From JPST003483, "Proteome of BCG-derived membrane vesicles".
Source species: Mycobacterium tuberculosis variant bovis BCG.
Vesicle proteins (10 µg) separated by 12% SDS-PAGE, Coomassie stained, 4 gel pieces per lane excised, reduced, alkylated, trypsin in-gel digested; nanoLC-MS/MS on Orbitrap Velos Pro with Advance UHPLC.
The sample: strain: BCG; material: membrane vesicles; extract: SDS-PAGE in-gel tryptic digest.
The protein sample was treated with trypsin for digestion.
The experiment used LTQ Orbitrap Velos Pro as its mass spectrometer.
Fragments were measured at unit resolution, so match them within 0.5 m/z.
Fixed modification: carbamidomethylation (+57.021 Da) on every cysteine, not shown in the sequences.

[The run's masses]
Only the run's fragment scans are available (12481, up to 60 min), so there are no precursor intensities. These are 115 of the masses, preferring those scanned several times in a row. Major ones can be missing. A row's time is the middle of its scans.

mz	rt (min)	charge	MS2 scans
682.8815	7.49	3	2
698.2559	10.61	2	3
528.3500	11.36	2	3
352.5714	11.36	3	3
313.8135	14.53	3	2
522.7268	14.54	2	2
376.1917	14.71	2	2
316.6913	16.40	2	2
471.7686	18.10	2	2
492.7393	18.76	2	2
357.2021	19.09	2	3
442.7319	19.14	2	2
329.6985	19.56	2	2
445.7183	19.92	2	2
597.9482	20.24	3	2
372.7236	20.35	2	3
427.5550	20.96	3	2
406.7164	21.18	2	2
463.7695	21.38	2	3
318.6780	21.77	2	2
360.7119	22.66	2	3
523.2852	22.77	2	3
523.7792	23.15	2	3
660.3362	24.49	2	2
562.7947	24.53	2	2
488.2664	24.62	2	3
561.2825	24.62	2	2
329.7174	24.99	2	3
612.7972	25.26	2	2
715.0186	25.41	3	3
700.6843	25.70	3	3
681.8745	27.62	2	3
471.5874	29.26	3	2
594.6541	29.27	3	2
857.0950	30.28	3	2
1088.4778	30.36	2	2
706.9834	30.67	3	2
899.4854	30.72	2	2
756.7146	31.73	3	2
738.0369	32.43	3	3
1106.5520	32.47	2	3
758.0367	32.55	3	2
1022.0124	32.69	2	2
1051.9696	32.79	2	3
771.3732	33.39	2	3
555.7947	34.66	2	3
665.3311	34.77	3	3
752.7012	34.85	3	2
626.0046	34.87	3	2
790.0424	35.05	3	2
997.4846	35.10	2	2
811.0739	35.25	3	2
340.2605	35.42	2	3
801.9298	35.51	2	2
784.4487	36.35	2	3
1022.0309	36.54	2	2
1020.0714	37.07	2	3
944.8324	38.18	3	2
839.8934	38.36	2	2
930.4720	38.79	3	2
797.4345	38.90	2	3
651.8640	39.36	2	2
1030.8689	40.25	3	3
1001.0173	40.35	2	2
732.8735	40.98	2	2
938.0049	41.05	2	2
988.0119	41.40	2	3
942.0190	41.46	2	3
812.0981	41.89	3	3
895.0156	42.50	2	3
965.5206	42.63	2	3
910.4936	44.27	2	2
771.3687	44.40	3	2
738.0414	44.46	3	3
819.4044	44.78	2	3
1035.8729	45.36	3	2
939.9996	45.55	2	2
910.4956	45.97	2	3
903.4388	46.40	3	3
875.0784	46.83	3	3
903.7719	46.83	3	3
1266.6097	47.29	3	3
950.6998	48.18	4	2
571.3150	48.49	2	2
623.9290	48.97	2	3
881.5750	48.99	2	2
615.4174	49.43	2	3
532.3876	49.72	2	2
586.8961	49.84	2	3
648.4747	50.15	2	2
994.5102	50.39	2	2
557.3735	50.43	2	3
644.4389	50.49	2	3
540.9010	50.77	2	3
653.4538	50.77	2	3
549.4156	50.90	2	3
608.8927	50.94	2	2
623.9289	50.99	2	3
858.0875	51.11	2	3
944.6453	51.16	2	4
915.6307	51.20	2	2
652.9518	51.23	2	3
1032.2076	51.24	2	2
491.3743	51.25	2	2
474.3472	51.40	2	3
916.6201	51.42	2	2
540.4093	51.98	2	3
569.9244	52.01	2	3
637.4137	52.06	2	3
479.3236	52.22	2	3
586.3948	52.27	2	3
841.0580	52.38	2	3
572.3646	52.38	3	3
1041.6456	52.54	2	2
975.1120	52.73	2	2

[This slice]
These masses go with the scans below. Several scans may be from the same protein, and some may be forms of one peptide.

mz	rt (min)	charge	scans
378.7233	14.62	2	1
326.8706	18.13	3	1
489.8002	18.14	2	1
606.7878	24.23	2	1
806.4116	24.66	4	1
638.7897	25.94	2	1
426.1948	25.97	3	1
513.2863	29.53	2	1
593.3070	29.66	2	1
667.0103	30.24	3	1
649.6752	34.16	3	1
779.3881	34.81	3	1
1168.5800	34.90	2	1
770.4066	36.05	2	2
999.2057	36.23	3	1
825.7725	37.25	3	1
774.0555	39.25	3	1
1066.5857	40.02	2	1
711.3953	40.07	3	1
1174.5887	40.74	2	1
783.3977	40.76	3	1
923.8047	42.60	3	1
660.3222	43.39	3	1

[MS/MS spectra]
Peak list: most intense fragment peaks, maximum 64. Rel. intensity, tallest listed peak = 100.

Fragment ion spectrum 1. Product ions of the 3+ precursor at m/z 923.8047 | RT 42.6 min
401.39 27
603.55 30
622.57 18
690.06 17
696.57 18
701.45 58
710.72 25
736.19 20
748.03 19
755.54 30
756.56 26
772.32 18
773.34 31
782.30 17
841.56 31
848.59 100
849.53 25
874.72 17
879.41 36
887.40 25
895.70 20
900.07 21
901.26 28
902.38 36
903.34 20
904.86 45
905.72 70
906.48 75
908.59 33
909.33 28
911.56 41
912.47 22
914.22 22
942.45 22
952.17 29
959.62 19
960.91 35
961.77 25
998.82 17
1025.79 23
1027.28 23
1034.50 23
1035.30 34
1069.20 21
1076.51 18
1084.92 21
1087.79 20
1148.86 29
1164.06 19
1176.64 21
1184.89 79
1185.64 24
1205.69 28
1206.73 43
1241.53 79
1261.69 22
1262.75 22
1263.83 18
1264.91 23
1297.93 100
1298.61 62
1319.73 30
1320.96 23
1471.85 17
Marked peaks: 401.39 y3 | 603.55 y10++ | 701.45 y6 | 773.34 b8 | 782.30 b16++ | 841.56 y16++ | 848.59 y7 | 849.53 y7 iso1 | 904.86 b18++ | 905.72 y17++ | 942.45 b9-NH3 | 952.17 b19-H2O++ | 960.91 b19++ | 998.82 y18++ | 1034.50 b20++ | 1084.92 b21++ | 1184.89 b23++ | 1205.69 y10 | 1241.53 b24++ | 1262.75 y11 | 1263.83 y11 iso1 | 1297.93 b25++ | 1319.73 y12
Top candidate: QTAASSNLWQSSSTGGPFLFTQALLR with an M+1 precursor
Confidence in the match: 99%
From: Probable arabinosyltransferase A (embA, P9WNL9)

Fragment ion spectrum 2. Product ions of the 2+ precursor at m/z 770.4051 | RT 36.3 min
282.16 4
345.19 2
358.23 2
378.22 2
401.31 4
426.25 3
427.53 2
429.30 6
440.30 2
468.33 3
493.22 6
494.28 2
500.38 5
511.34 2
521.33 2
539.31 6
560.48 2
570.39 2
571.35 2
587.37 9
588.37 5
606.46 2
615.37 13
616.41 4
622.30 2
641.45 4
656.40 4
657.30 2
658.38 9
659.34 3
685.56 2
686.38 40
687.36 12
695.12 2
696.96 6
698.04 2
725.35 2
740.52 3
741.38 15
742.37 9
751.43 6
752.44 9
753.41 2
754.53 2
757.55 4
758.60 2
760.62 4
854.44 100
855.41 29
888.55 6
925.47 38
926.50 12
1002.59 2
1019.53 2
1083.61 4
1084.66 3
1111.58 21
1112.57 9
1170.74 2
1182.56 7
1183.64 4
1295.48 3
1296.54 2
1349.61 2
Marked peaks: 345.19 y3 | 358.23 b3 | 401.31 a4 | 429.30 b4 | 587.37 a5 | 615.37 b5 | 616.41 b5 iso1 | 658.38 a6 | 686.38 b6 | 687.36 b6 iso1 | 696.96 y13++ | 757.55 y7 | 758.60 y7 iso1 | 854.44 y8 | 855.41 y8 iso1 | 925.47 y9 | 926.50 y9 iso1 | 1111.58 y10 | 1112.57 y10 iso1 | 1182.56 y11 | 1183.64 y11 iso1
Top candidate: FPLAWAPPEADVAR
Confidence in the match: 99%
From: Probable arabinosyltransferase A (embA, P9WNL9)

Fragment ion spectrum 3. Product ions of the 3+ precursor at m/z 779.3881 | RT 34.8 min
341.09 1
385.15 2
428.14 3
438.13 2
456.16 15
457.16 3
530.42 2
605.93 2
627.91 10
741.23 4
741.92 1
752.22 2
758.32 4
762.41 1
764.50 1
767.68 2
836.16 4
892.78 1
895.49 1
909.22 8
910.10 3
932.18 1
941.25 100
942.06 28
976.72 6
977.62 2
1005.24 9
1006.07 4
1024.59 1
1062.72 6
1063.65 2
Marked peaks: 428.14 a5 | 438.13 b5-H2O | 456.16 b5 | 457.16 b5 iso1 | 627.91 y16+++ | 758.32 y6 | 836.16 y14++ | 941.25 y16++ | 976.72 y17++ | 1005.24 y18++ | 1062.72 y19++
Top candidate: DPDGAPIVM[Oxidation]VDSVEHLDLIER
Confidence in the match: 99%
From: Amino acid deaminase/aldolase (DSJ38_18105, A0ABD7H4Z4)

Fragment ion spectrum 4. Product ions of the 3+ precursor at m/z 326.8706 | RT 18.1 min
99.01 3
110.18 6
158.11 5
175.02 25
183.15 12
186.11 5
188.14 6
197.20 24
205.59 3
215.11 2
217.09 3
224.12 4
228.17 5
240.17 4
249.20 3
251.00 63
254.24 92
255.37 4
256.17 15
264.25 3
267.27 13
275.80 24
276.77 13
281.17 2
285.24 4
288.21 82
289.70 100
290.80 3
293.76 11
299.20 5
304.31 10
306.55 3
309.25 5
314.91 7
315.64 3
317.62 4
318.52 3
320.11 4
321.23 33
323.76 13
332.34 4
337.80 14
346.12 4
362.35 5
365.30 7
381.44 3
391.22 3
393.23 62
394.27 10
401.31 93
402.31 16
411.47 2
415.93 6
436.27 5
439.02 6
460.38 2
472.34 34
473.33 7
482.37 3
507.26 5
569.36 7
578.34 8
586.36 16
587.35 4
Marked peaks: 175.02 y1 | 197.20 b3++ | 254.24 b4++ | 256.17 b2 | 288.21 y2 | 289.70 b5++ | 293.76 y5++ | 321.23 p-H2O+++ | 393.23 b3 | 394.27 b3 iso1 | 401.31 y3 | 402.31 y3 iso1 | 472.34 y4 | 473.33 y4 iso1 | 507.26 b4 | 578.34 b5 | 586.36 y5 | 587.35 y5 iso1
Top candidate: RVHNAIIR
Confidence in the match: 99%
From: Amino acid deaminase/aldolase (DSJ38_18105, A0ABD7H4Z4)

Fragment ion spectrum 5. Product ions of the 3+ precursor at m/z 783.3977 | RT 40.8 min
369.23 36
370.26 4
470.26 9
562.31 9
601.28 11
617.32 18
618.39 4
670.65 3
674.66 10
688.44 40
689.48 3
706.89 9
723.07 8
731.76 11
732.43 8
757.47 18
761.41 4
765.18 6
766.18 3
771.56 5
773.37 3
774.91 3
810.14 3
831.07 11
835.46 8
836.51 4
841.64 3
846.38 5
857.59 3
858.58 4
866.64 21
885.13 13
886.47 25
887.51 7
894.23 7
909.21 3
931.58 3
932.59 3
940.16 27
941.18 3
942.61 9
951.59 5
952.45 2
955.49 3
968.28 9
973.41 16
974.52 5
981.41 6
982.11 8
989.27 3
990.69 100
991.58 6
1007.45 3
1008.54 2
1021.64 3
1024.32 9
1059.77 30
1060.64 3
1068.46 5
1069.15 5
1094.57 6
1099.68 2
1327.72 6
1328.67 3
Marked peaks: 369.23 y3 | 370.26 y3 iso1 | 470.26 y4 | 562.31 b5 | 617.32 y5 | 618.39 y5 iso1 | 688.44 y6 or y11++ | 723.07 y12-H2O++ | 731.76 y12++ | 757.47 b13++ | 773.37 b7 | 831.07 b14++ | 835.46 y7 | 866.64 b15++ | 885.13 y15-H2O++ | 886.47 b8 | 887.51 b8 iso1 | 940.16 b16++ | 942.61 y16-H2O++ | 951.59 y16++ | 955.49 b9-H2O | 973.41 b9 | 974.52 b9 iso1 | 990.69 b17++ | 1021.64 y8 | 1068.46 y18++ | 1327.72 b12 | 1328.67 b12 iso1
Top candidate: IVAYDPNLSPEQWFAFTPPR
Confidence in the match: 99%
From: Probable arabinosyltransferase A (embA, P9WNL9)

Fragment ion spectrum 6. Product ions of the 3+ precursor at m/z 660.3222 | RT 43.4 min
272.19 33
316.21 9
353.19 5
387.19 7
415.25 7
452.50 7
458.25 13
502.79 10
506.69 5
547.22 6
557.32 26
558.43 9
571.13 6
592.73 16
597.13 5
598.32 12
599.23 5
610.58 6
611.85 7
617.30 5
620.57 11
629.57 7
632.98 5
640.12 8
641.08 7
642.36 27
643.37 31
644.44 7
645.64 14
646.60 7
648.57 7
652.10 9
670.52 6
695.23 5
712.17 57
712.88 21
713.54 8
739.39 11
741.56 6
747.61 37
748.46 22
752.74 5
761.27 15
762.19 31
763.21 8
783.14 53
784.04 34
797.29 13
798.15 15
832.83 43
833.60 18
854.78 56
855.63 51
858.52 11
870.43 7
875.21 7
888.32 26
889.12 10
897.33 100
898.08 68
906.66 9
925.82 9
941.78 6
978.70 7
Marked peaks: 272.19 y2 | 316.21 b3 | 387.19 y3 | 415.25 b4 | 458.25 y4 | 557.32 y5 or b6 | 592.73 y10++ | 670.52 y6 | 712.17 y13++ or b14++ | 741.56 y7 | 747.61 y14++ | 761.27 b15++ | 783.14 y15++ | 797.29 b16++ | 832.83 y16++ | 854.78 b17++ | 870.43 y8-H2O | 897.33 y17++
Top candidate: SVEVAAPAAELFAIVADPR plus an iron(III) ion in place of three protons (+52.911 Da), site not determined
Confidence in the match: 90%
From: Uncharacterized protein Rv0088 (Rv0088, P9WM73) (or a close relative)

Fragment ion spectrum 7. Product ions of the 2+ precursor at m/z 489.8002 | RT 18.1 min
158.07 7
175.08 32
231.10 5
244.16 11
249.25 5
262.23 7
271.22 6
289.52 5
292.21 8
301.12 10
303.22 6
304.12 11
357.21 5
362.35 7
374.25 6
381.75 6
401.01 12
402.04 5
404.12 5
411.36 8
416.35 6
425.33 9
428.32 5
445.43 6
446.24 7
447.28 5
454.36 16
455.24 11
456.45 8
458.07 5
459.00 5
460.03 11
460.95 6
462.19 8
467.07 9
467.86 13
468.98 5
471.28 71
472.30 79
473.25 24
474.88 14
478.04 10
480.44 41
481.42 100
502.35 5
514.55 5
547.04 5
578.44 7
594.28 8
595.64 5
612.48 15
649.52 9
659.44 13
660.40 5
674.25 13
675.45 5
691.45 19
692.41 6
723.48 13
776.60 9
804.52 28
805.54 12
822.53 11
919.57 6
Same neutral mass as scan 4, at another charge and at about the same time. Recurring here: scan 4's b5, y1 and y4.
Marked peaks: 158.07 y1-NH3 | 175.08 y1 | 271.22 y2-NH3 | 362.35 y6++ | 454.36 y4-H2O | 472.30 y4 | 473.25 y4 iso1 | 480.44 p-H2O++ | 578.44 b5 | 691.45 b6 | 692.41 b6 iso1 | 723.48 y6 | 804.52 b7 | 822.53 y7
Top candidate: RVHNAIIR
Confidence in the match: 98%
From: Amino acid deaminase/aldolase (DSJ38_18105, A0ABD7H4Z4)

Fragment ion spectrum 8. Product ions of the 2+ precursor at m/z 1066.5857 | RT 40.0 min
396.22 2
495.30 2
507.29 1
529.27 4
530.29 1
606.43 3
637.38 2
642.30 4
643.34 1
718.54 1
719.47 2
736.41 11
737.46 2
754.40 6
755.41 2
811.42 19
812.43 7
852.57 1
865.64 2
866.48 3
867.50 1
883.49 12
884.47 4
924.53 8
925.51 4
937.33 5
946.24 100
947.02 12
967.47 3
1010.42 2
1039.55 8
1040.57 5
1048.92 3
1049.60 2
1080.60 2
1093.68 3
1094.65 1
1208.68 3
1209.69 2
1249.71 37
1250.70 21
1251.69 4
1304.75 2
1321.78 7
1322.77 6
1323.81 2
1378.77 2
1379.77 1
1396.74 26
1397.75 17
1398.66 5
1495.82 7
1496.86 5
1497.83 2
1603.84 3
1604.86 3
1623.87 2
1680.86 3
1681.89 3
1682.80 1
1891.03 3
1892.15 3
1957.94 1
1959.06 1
Marked peaks: 529.27 y4 | 530.29 y4 iso1 | 637.38 b6 | 719.47 b7-NH3 | 736.41 b7 | 754.40 y6 | 755.41 y6 iso1 | 811.42 y7 | 866.48 b8-NH3 | 867.50 b8-NH3 iso1 | 883.49 b8 | 884.47 b8 iso1 | 924.53 y8 | 925.51 y8 iso1 | 946.24 y17++ | 1039.55 y9 | 1040.57 y9 iso1 | 1093.68 b10 | 1094.65 b10 iso1 | 1208.68 b11 | 1209.69 b11 iso1 | 1249.71 y11 | 1250.70 y11 iso1 | 1304.75 b12-NH3 | 1321.78 b12 | 1322.77 b12 iso1 | 1396.74 y12 | 1397.75 y12 iso1 | 1495.82 y13 | 1496.86 y13 iso1 | 1603.84 b15 | 1604.86 b15 iso1 | 1680.86 y15 | 1681.89 y15 iso1 | 1891.03 y17 | 1892.15 y17 iso1
Top candidate: IQPLGQVFPIDIGPQPAWR
Confidence in the match: 99%
From: Probable arabinosyltransferase A (embA, P9WNL9)

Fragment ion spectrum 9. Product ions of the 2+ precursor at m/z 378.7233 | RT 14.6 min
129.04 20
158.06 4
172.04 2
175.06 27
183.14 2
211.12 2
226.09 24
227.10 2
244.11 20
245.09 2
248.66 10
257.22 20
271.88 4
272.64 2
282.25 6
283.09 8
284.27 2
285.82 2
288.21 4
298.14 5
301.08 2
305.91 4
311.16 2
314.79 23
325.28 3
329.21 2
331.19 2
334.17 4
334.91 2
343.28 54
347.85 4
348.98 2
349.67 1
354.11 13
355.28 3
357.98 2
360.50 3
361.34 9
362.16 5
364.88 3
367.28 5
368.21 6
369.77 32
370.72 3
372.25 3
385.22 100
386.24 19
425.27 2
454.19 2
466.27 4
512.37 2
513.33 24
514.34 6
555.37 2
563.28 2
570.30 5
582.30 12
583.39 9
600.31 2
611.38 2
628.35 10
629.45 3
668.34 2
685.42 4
Marked peaks: 129.04 b2 | 158.06 y1-NH3 | 175.06 y1 | 226.09 b3-H2O | 244.11 b3 | 257.22 y4++ | 288.21 y2 | 314.79 y5++ | 343.28 y6++ | 354.11 b4-H2O | 367.28 y3-H2O | 368.21 y3-NH3 | 369.77 p-H2O++ | 372.25 b4 | 385.22 y3 | 386.24 y3 iso1 | 513.33 y4 | 514.34 y4 iso1 | 582.30 b6 | 628.35 y5 | 629.45 y5 iso1 | 685.42 y6
Top candidate: AGDKPIR
Confidence in the match: 99%
From: Amino acid deaminase/aldolase (DSJ38_18105, A0ABD7H4Z4)

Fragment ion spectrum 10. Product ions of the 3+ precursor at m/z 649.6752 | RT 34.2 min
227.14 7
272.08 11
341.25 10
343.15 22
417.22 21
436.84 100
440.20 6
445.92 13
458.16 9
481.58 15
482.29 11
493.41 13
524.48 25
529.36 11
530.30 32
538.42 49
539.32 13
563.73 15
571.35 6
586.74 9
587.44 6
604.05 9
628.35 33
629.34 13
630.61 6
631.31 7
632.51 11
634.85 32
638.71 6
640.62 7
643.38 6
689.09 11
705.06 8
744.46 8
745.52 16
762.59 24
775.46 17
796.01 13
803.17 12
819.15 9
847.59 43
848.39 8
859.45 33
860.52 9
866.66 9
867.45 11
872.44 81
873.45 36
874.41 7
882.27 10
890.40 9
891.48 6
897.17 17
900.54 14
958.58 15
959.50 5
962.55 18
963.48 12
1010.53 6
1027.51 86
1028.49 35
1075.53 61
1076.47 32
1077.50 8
Marked peaks: 343.15 y3 | 436.84 y8++ | 440.20 y4-H2O | 458.16 y4 | 493.41 y9++ | 538.42 b12++ | 571.35 y5 | 586.74 b13++ | 628.35 y6 | 629.34 y6 iso1 | 689.09 b15++ | 705.06 y14++ | 745.52 b16++ | 762.59 y15++ | 775.46 y7 | 803.17 b17++ | 819.15 y16++ | 847.59 y17++ | 872.44 y8 | 873.45 y8 iso1 | 897.17 y18++ | 962.55 b11 | 963.48 b11 iso1 | 1075.53 b12 | 1076.47 b12 iso1
Top candidate: GPVGIN[Deamidated]GSHAALPFGLDPAR
Confidence in the match: 98%
From: Probable arabinosyltransferase A (embA, P9WNL9)

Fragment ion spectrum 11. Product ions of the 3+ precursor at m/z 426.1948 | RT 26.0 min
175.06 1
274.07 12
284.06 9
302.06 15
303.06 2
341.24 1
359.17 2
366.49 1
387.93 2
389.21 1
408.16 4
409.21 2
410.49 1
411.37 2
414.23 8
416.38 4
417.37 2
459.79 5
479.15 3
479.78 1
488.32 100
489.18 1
Marked peaks: 274.07 a2 | 284.06 b2-H2O | 302.06 b2 | 416.38 y6++ | 459.79 y7++ | 479.15 y8-H2O++ | 488.32 y8++
Top candidate: DWGSVEQYHR
Confidence in the match: 99%
From: Probable arabinosyltransferase A (embA, P9WNL9)

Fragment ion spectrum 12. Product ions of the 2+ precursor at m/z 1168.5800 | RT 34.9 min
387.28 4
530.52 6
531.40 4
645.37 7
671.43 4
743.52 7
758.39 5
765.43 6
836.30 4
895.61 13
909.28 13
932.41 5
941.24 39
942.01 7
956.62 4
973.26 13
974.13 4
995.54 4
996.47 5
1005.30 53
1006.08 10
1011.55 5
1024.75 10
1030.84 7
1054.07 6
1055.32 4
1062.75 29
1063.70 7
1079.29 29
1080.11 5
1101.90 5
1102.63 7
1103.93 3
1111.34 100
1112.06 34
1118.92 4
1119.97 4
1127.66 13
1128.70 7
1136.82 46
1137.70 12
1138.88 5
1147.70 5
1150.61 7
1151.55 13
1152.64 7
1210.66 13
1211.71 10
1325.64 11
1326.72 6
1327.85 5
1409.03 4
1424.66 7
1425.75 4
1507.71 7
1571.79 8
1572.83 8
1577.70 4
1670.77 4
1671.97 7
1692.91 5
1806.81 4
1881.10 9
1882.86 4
The same neutral mass as scan 3, at another charge and at about the same time. Shared peaks include scan 3's y6, y16++, y18++ and y19++.
Marked peaks: 530.52 y4 | 645.37 y5 | 758.39 y6 | 765.43 b8 | 895.61 y7 | 941.24 y16++ | 1005.30 y18++ | 1011.55 b10 | 1024.75 y8 | 1062.75 y19++ | 1111.34 y20++ | 1210.66 y10 | 1211.71 y10 iso1 | 1325.64 y11 | 1326.72 y11 iso1 | 1571.79 y13 | 1572.83 y13 iso1 | 1670.77 y14 | 1806.81 b17 | 1881.10 y16
Top candidate: DPDGAPIVM[Oxidation]VDSVEHLDLIER
Confidence in the match: 99%
From: Amino acid deaminase/aldolase (DSJ38_18105, A0ABD7H4Z4)

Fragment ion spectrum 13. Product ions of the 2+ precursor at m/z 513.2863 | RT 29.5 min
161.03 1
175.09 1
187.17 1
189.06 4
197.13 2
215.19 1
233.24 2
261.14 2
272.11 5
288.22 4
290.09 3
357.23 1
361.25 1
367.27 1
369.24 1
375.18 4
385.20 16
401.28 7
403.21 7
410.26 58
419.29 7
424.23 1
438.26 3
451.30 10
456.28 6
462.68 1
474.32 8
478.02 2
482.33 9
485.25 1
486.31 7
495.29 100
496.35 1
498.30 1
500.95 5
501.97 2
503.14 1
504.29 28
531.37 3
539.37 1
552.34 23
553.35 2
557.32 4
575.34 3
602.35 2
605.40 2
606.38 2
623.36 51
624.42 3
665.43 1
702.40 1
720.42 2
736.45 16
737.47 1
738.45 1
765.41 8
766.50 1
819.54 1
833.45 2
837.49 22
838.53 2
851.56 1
Marked peaks: 189.06 b2 | 272.11 b3-H2O | 288.22 y2 | 290.09 b3 | 385.20 b4-H2O | 403.21 b4 | 410.26 y7-H2O++ | 419.29 y7++ | 451.30 y3 | 456.28 b5-H2O | 474.32 b5 | 504.29 p-H2O++ | 552.34 y4 | 553.35 y4 iso1 | 557.32 b6-H2O | 575.34 b6 | 605.40 y5-H2O | 623.36 y5 | 624.42 y5 iso1 | 736.45 y6 | 737.47 y6 iso1 | 837.49 y7 | 838.53 y7 iso1
Top candidate: TSTIATYLR
Confidence in the match: 99%
From: Probable arabinosyltransferase A (embA, P9WNL9)

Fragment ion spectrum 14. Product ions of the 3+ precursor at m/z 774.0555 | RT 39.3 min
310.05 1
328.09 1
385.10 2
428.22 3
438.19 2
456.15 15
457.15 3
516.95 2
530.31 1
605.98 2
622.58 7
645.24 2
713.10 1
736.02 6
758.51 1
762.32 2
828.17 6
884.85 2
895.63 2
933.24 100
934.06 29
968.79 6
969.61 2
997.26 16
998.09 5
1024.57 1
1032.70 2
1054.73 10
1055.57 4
Against scan 3, the neutral mass is about 16.00 Da lighter. Recurring here: scan 3's b5. Moved by the same mass, divided by the ion's charge: that scan's y14++ to 828.17, y16++ to 933.24, y16+++ to 622.58, y17++ to 968.79, y18++ to 997.26.
Marked peaks: 428.22 a5 | 438.19 b5-H2O | 456.15 b5 | 457.15 b5 iso1 | 622.58 y16+++ | 736.02 y20+++ | 828.17 y14++ | 933.24 y16++ | 968.79 y17++ | 997.26 y18++ | 1054.73 y19++
Top candidate: DPDGAPIVMVDSVEHLDLIER
Confidence in the match: 99%
From: Amino acid deaminase/aldolase (DSJ38_18105, A0ABD7H4Z4)

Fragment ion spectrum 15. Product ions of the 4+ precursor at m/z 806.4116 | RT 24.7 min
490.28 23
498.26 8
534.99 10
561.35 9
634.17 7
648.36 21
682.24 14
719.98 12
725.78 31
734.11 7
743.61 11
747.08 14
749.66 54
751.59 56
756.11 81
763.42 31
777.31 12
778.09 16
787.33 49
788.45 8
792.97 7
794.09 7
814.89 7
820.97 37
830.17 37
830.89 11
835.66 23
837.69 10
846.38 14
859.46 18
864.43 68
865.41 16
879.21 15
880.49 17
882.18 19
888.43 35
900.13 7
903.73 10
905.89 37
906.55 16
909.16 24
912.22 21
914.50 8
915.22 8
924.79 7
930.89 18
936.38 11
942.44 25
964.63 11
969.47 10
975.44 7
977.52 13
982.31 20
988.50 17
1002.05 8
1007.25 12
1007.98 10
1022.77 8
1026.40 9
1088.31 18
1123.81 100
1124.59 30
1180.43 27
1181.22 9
Marked peaks: 490.28 y6 | 498.26 b5 | 561.35 y7 | 648.36 y8 | 725.78 b22+++ | 734.11 b15++ | 749.66 b23+++ | 763.42 y9 | 787.33 y17++ or b24+++ | 820.97 b25+++ | 835.66 y18++ | 837.69 y27+++ | 846.38 y10-H2O | 864.43 y10 | 865.41 y10 iso1 | 879.21 y19++ | 888.43 b27+++ | 914.50 y20++ | 942.44 y30+++ | 975.44 y31+++ | 977.52 y11 | 1026.40 b33+++ | 1088.31 b22++ | 1123.81 b23++ | 1180.43 b24++
Top candidate: SDPVVSKPGLVNSDASPNKPNAAITDSAGTAGGK
Confidence in the match: 99%
From: Probable arabinosyltransferase A (embA, P9WNL9)

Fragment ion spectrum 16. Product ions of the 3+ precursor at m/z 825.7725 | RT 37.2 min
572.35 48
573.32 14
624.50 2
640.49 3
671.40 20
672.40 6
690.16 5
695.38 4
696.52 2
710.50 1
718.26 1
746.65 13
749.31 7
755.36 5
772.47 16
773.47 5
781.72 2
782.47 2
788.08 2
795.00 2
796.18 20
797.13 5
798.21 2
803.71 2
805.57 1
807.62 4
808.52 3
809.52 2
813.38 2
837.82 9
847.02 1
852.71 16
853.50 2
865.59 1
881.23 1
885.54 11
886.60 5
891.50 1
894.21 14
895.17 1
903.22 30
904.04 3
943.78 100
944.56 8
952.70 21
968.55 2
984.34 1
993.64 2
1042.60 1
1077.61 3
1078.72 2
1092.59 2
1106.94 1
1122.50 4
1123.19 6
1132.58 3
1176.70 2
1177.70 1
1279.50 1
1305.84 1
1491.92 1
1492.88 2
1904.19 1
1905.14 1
Marked peaks: 572.35 y5 | 573.32 y5 iso1 | 671.40 y6 | 672.40 y6 iso1 | 695.38 b7 | 696.52 b7 iso1 | 746.65 b15++ | 749.31 y14++ | 755.36 y7-NH3 | 772.47 y7 | 773.47 y7 iso1 | 796.18 b16++ | 852.71 b17++ | 885.54 y8 | 886.60 y8 iso1 | 894.21 b18-H2O++ | 903.22 b18++ | 943.78 b19-H2O++ | 952.70 b19++ | 1077.61 b11 | 1078.72 b11 iso1 | 1122.50 b22++ | 1176.70 b12 | 1177.70 b12 iso1
Top candidate: LVPADQAPDAVVEEGVITVPGWGR
Confidence in the match: 90%
From: Probable arabinosyltransferase A (embA, P9WNL9)

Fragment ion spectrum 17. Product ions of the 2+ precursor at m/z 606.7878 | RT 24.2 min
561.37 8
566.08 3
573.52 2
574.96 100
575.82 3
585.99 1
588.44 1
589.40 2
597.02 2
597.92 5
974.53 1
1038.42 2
Marked peaks: 573.52 y4 | 597.92 p-H2O++ | 1038.42 b8
Top candidate: M[Oxidation]SFEELRER
Confidence in the match: 90%
From: Amino acid deaminase/aldolase (DSJ38_18105, A0ABD7H4Z4)

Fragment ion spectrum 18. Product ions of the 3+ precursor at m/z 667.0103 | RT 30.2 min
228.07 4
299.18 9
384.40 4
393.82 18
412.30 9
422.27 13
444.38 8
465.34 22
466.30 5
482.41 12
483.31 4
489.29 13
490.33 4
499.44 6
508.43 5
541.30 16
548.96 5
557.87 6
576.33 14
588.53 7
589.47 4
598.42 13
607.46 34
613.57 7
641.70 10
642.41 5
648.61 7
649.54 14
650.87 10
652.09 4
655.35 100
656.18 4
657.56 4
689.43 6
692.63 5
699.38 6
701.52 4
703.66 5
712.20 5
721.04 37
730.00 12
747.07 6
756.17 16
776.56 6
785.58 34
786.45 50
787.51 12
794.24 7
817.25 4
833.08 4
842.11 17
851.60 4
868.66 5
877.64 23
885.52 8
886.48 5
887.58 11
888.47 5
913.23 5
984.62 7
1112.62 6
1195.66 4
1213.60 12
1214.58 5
Marked peaks: 228.07 b2 | 299.18 b3 | 393.82 y8++ | 412.30 b4 | 444.38 y9++ | 489.29 y5 | 490.33 y5 iso1 | 508.43 y10++ | 541.30 b5 | 557.87 y11++ | 576.33 y6 | 598.42 b6 or b12-H2O++ | 607.46 b12++ | 650.87 y13++ | 655.35 b13++ | 689.43 y7 | 699.38 b7 | 701.52 y14++ | 721.04 y15-H2O++ | 730.00 y15++ | 756.17 b15++ | 785.58 y16-H2O++ | 786.45 y8 | 787.51 y8 iso1 | 833.08 b17-H2O++ | 842.11 b17++ or y17-H2O++ | 877.64 b18++ or y18-H2O++ | 885.52 b9 | 887.58 y9 | 888.47 y9 iso1 | 913.23 b19++ | 984.62 b10 | 1112.62 b11 | 1195.66 b12-H2O | 1213.60 b12 | 1214.58 b12 iso1
Top candidate: LNALEGTGEVQTPLSGDAAR
Confidence in the match: 99%
From: Amino acid deaminase/aldolase (DSJ38_18105, A0ABD7H4Z4)

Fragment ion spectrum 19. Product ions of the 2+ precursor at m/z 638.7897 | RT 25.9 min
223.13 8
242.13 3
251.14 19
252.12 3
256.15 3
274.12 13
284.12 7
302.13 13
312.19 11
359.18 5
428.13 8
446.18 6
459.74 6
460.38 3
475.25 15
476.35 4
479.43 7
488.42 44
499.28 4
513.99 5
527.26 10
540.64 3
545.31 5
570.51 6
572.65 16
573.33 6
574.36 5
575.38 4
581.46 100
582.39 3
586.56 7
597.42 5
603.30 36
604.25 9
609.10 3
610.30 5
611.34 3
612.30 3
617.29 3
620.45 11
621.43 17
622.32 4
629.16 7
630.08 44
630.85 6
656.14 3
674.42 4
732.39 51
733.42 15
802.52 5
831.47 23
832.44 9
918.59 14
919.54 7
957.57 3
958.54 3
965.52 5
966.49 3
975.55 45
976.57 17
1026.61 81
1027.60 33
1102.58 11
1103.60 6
Same neutral mass as scan 11, at another charge and at about the same time. The peaks in common include that scan's b2, y7++ and y8++.
Marked peaks: 274.12 a2 | 284.12 b2-H2O | 302.13 b2 | 312.19 y2 | 359.18 b3 | 428.13 b4-H2O | 446.18 b4 | 459.74 y7++ | 475.25 y3 | 476.35 y3 iso1 | 488.42 y8++ | 527.26 b5-H2O | 545.31 b5 | 581.46 y9++ | 603.30 y4 | 604.25 y4 iso1 | 630.08 p-H2O++ | 674.42 b6 | 732.39 y5 | 733.42 y5 iso1 | 802.52 b7 | 831.47 y6 | 832.44 y6 iso1 | 918.59 y7 | 919.54 y7 iso1 | 957.57 y8-H2O | 958.54 y8-NH3 | 965.52 b8 | 966.49 b8 iso1 | 975.55 y8 | 976.57 y8 iso1 | 1102.58 b9 | 1103.60 b9 iso1
Top candidate: DWGSVEQYHR
Confidence in the match: 99%
From: Probable arabinosyltransferase A (embA, P9WNL9)

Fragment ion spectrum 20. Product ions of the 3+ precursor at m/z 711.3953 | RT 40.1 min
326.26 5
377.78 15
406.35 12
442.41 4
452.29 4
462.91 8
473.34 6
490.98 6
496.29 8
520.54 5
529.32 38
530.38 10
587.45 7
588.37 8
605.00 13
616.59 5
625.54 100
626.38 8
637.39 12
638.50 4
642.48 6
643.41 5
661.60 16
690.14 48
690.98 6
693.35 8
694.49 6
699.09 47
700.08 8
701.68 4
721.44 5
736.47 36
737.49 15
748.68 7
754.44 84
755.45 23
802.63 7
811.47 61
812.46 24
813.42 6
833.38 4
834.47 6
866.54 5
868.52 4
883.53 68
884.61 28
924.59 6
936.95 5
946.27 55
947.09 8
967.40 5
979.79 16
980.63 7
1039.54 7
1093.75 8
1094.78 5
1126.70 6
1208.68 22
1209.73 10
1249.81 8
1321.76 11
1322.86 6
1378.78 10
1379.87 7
Same neutral mass as scan 8, at another charge and at about the same time. The peaks in common include scan 8's b12, y4, y6, y7, y8, y9, y11 and y17++.
Marked peaks: 377.78 y6++ | 406.35 y7++ | 452.29 b4 | 462.91 y8++ | 490.98 b9++ | 520.54 y9++ | 529.32 y4 | 530.38 y4 iso1 | 605.00 b11++ | 625.54 y11++ | 637.39 b6 | 638.50 b6 iso1 | 661.60 b12++ | 690.14 b13++ | 699.09 y12++ | 736.47 b7 | 737.49 b7 iso1 | 748.68 y13++ | 754.44 y6 | 755.45 y6 iso1 | 802.63 b15++ | 811.47 y7 | 866.54 b8-NH3 | 883.53 b8 | 884.61 b8 iso1 | 924.59 y8 | 946.27 y17++ | 979.79 b18++ | 980.63 b9 | 1039.54 y9 | 1093.75 b10 | 1094.78 b10 iso1 | 1208.68 b11 | 1209.73 b11 iso1 | 1249.81 y11 | 1321.76 b12 | 1322.86 b12 iso1 | 1378.78 b13 | 1379.87 b13 iso1
Top candidate: IQPLGQVFPIDIGPQPAWR
Confidence in the match: 99%
From: Probable arabinosyltransferase A (embA, P9WNL9)

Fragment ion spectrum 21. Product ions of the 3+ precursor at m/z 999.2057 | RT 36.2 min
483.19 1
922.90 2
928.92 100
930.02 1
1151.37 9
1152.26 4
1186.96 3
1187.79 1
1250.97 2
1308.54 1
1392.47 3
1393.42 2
Marked peaks: 928.92 y27+++ | 1151.37 y22++ or b23++ | 1186.96 y23++ | 1392.47 y27++
Top candidate: LVPADQAPDAVVEEGVITVPGWGRPGPIR
Confidence in the match: 60%
From: Probable arabinosyltransferase A (embA, P9WNL9), if the peptide is right

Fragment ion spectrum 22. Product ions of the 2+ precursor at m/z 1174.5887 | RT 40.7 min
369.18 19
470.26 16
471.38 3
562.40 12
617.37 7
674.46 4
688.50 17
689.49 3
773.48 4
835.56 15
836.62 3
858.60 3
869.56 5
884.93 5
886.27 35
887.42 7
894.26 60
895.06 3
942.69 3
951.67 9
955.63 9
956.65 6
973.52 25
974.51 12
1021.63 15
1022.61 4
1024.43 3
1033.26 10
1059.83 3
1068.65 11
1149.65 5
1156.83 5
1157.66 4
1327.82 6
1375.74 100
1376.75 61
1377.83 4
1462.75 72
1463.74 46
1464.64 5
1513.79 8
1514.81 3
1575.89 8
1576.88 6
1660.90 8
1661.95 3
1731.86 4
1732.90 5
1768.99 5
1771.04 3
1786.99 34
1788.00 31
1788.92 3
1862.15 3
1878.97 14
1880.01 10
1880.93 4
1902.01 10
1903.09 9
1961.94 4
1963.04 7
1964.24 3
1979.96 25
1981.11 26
Same neutral mass as scan 5, at another charge and at about the same time. Recurring here: that scan's b12, y3, y4, y5, y7, y8, y16++ and y18++.
Marked peaks: 369.18 y3 | 470.26 y4 | 471.38 y4 iso1 | 562.40 b5 | 617.37 y5 | 688.50 y6 | 689.49 y6 iso1 | 773.48 b7 | 835.56 y7 | 836.62 y7 iso1 | 858.60 a8 | 869.56 b8-NH3 | 894.26 y15++ | 942.69 y16-H2O++ | 951.67 y16++ | 955.63 b9-H2O | 973.52 b9 | 974.51 b9 iso1 | 1021.63 y8 | 1022.61 y8 iso1 | 1033.26 y17++ | 1068.65 y18++ | 1149.65 y9 | 1327.82 b12 | 1375.74 y11 | 1376.75 y11 iso1 | 1462.75 y12 | 1463.74 y12 iso1 | 1513.79 b13 | 1514.81 b13 iso1 | 1575.89 y13 | 1576.88 y13 iso1 | 1660.90 b14 | 1661.95 b14 iso1 | 1731.86 b15 | 1732.90 b15 iso1 | 1768.99 y15-H2O | 1786.99 y15 | 1788.00 y15 iso1 | 1878.97 b16 | 1880.01 b16 iso1 | 1902.01 y16 | 1903.09 y16 iso1 | 1961.94 b17-H2O | 1963.04 b17-NH3 | 1979.96 b17 | 1981.11 b17 iso1
Top candidate: IVAYDPNLSPEQWFAFTPPR
Confidence in the match: 99%
From: Probable arabinosyltransferase A (embA, P9WNL9)

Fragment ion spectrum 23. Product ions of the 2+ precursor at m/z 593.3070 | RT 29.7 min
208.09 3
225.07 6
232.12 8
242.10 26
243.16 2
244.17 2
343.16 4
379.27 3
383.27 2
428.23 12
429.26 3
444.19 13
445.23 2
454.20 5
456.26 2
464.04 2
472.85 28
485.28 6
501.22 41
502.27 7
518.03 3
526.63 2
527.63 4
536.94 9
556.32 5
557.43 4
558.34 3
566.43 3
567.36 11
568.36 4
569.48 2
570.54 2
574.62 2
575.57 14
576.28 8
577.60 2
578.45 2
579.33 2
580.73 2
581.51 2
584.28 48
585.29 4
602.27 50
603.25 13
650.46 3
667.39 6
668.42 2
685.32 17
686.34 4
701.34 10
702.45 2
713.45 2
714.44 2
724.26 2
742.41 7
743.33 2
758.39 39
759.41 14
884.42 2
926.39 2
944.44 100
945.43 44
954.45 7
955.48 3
Marked peaks: 225.07 b2-NH3 | 232.12 y2 | 242.10 b2 | 428.23 b3 | 429.26 b3 iso1 | 444.19 y4 | 445.23 y4 iso1 | 472.85 y9++ | 485.28 b4 | 501.22 y5 | 502.27 y5 iso1 | 536.94 y10++ | 556.32 a5 | 566.43 b5-H2O | 567.36 b5-NH3 | 568.36 b5-NH3 iso1 | 602.27 y6 | 603.25 y6 iso1 | 667.39 b6-H2O | 668.42 b6-H2O iso1 | 685.32 b6 | 686.34 b6 iso1 | 701.34 y7 | 702.45 y7 iso1 | 742.41 b7 | 743.33 b7 iso1 | 758.39 y8 | 759.41 y8 iso1 | 944.44 y9 | 945.43 y9 iso1 | 954.45 b9 | 955.48 b9 iso1
Top candidate: LQWGVTGPDGR
Confidence in the match: 99%
From: Probable arabinosyltransferase A (embA, P9WNL9)

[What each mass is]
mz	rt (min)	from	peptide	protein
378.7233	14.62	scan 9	AGDKPIR	Amino acid deaminase/aldolase (A0ABD7H4Z4)
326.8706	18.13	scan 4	RVHNAIIR	Amino acid deaminase/aldolase (A0ABD7H4Z4)
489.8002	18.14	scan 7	RVHNAIIR	Amino acid deaminase/aldolase (A0ABD7H4Z4)
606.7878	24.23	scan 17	M[Oxidation]SFEELRER	Amino acid deaminase/aldolase (A0ABD7H4Z4)
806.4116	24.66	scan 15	SDPVVSKPGLVNSDASPNKPNAAITDSAGTAGGK	embA
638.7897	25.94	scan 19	DWGSVEQYHR	embA
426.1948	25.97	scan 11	DWGSVEQYHR	embA
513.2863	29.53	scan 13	TSTIATYLR	embA
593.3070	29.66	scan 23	LQWGVTGPDGR	embA
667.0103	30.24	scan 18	LNALEGTGEVQTPLSGDAAR	Amino acid deaminase/aldolase (A0ABD7H4Z4)
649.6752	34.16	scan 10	GPVGIN[Deamidated]GSHAALPFGLDPAR	embA
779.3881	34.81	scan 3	DPDGAPIVM[Oxidation]VDSVEHLDLIER	Amino acid deaminase/aldolase (A0ABD7H4Z4)
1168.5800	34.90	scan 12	DPDGAPIVM[Oxidation]VDSVEHLDLIER	Amino acid deaminase/aldolase (A0ABD7H4Z4)
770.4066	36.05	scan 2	FPLAWAPPEADVAR	embA
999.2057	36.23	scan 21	LVPADQAPDAVVEEGVITVPGWGRPGPIR (uncertain)	embA, if the peptide is right
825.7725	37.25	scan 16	LVPADQAPDAVVEEGVITVPGWGR	embA
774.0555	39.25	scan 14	DPDGAPIVMVDSVEHLDLIER	Amino acid deaminase/aldolase (A0ABD7H4Z4)
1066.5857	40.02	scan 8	IQPLGQVFPIDIGPQPAWR	embA
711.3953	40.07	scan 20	IQPLGQVFPIDIGPQPAWR	embA
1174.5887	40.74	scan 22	IVAYDPNLSPEQWFAFTPPR	embA
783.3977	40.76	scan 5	IVAYDPNLSPEQWFAFTPPR	embA
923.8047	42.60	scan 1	QTAASSNLWQSSSTGGPFLFTQALLR with an M+1 precursor	embA
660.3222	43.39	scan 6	SVEVAAPAAELFAIVADPR and an iron(III) ion in place of three protons (+52.911 Da), position not fixed by the fragments	Rv0088 (or a close relative)

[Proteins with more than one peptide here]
- Scans 1, 2, 5, 8, 10, 11, 13, 15, 16, 19, 20, 22 and 23: 10 peptides of Probable arabinosyltransferase A (embA, P9WNL9). These scans cover residues 783-836, 894-923, 927-960, 1013-1047 and 1053-1086 of its 1094 residues. Scan 21 may belong here too.
- Scans 3, 4, 7, 9, 12, 14, 17 and 18: 5 peptides of Amino acid deaminase/aldolase (DSJ38_18105, A0ABD7H4Z4). These scans cover residues 56-62, 128-148, 222-229, 234-242 and 347-366 of its 414 residues.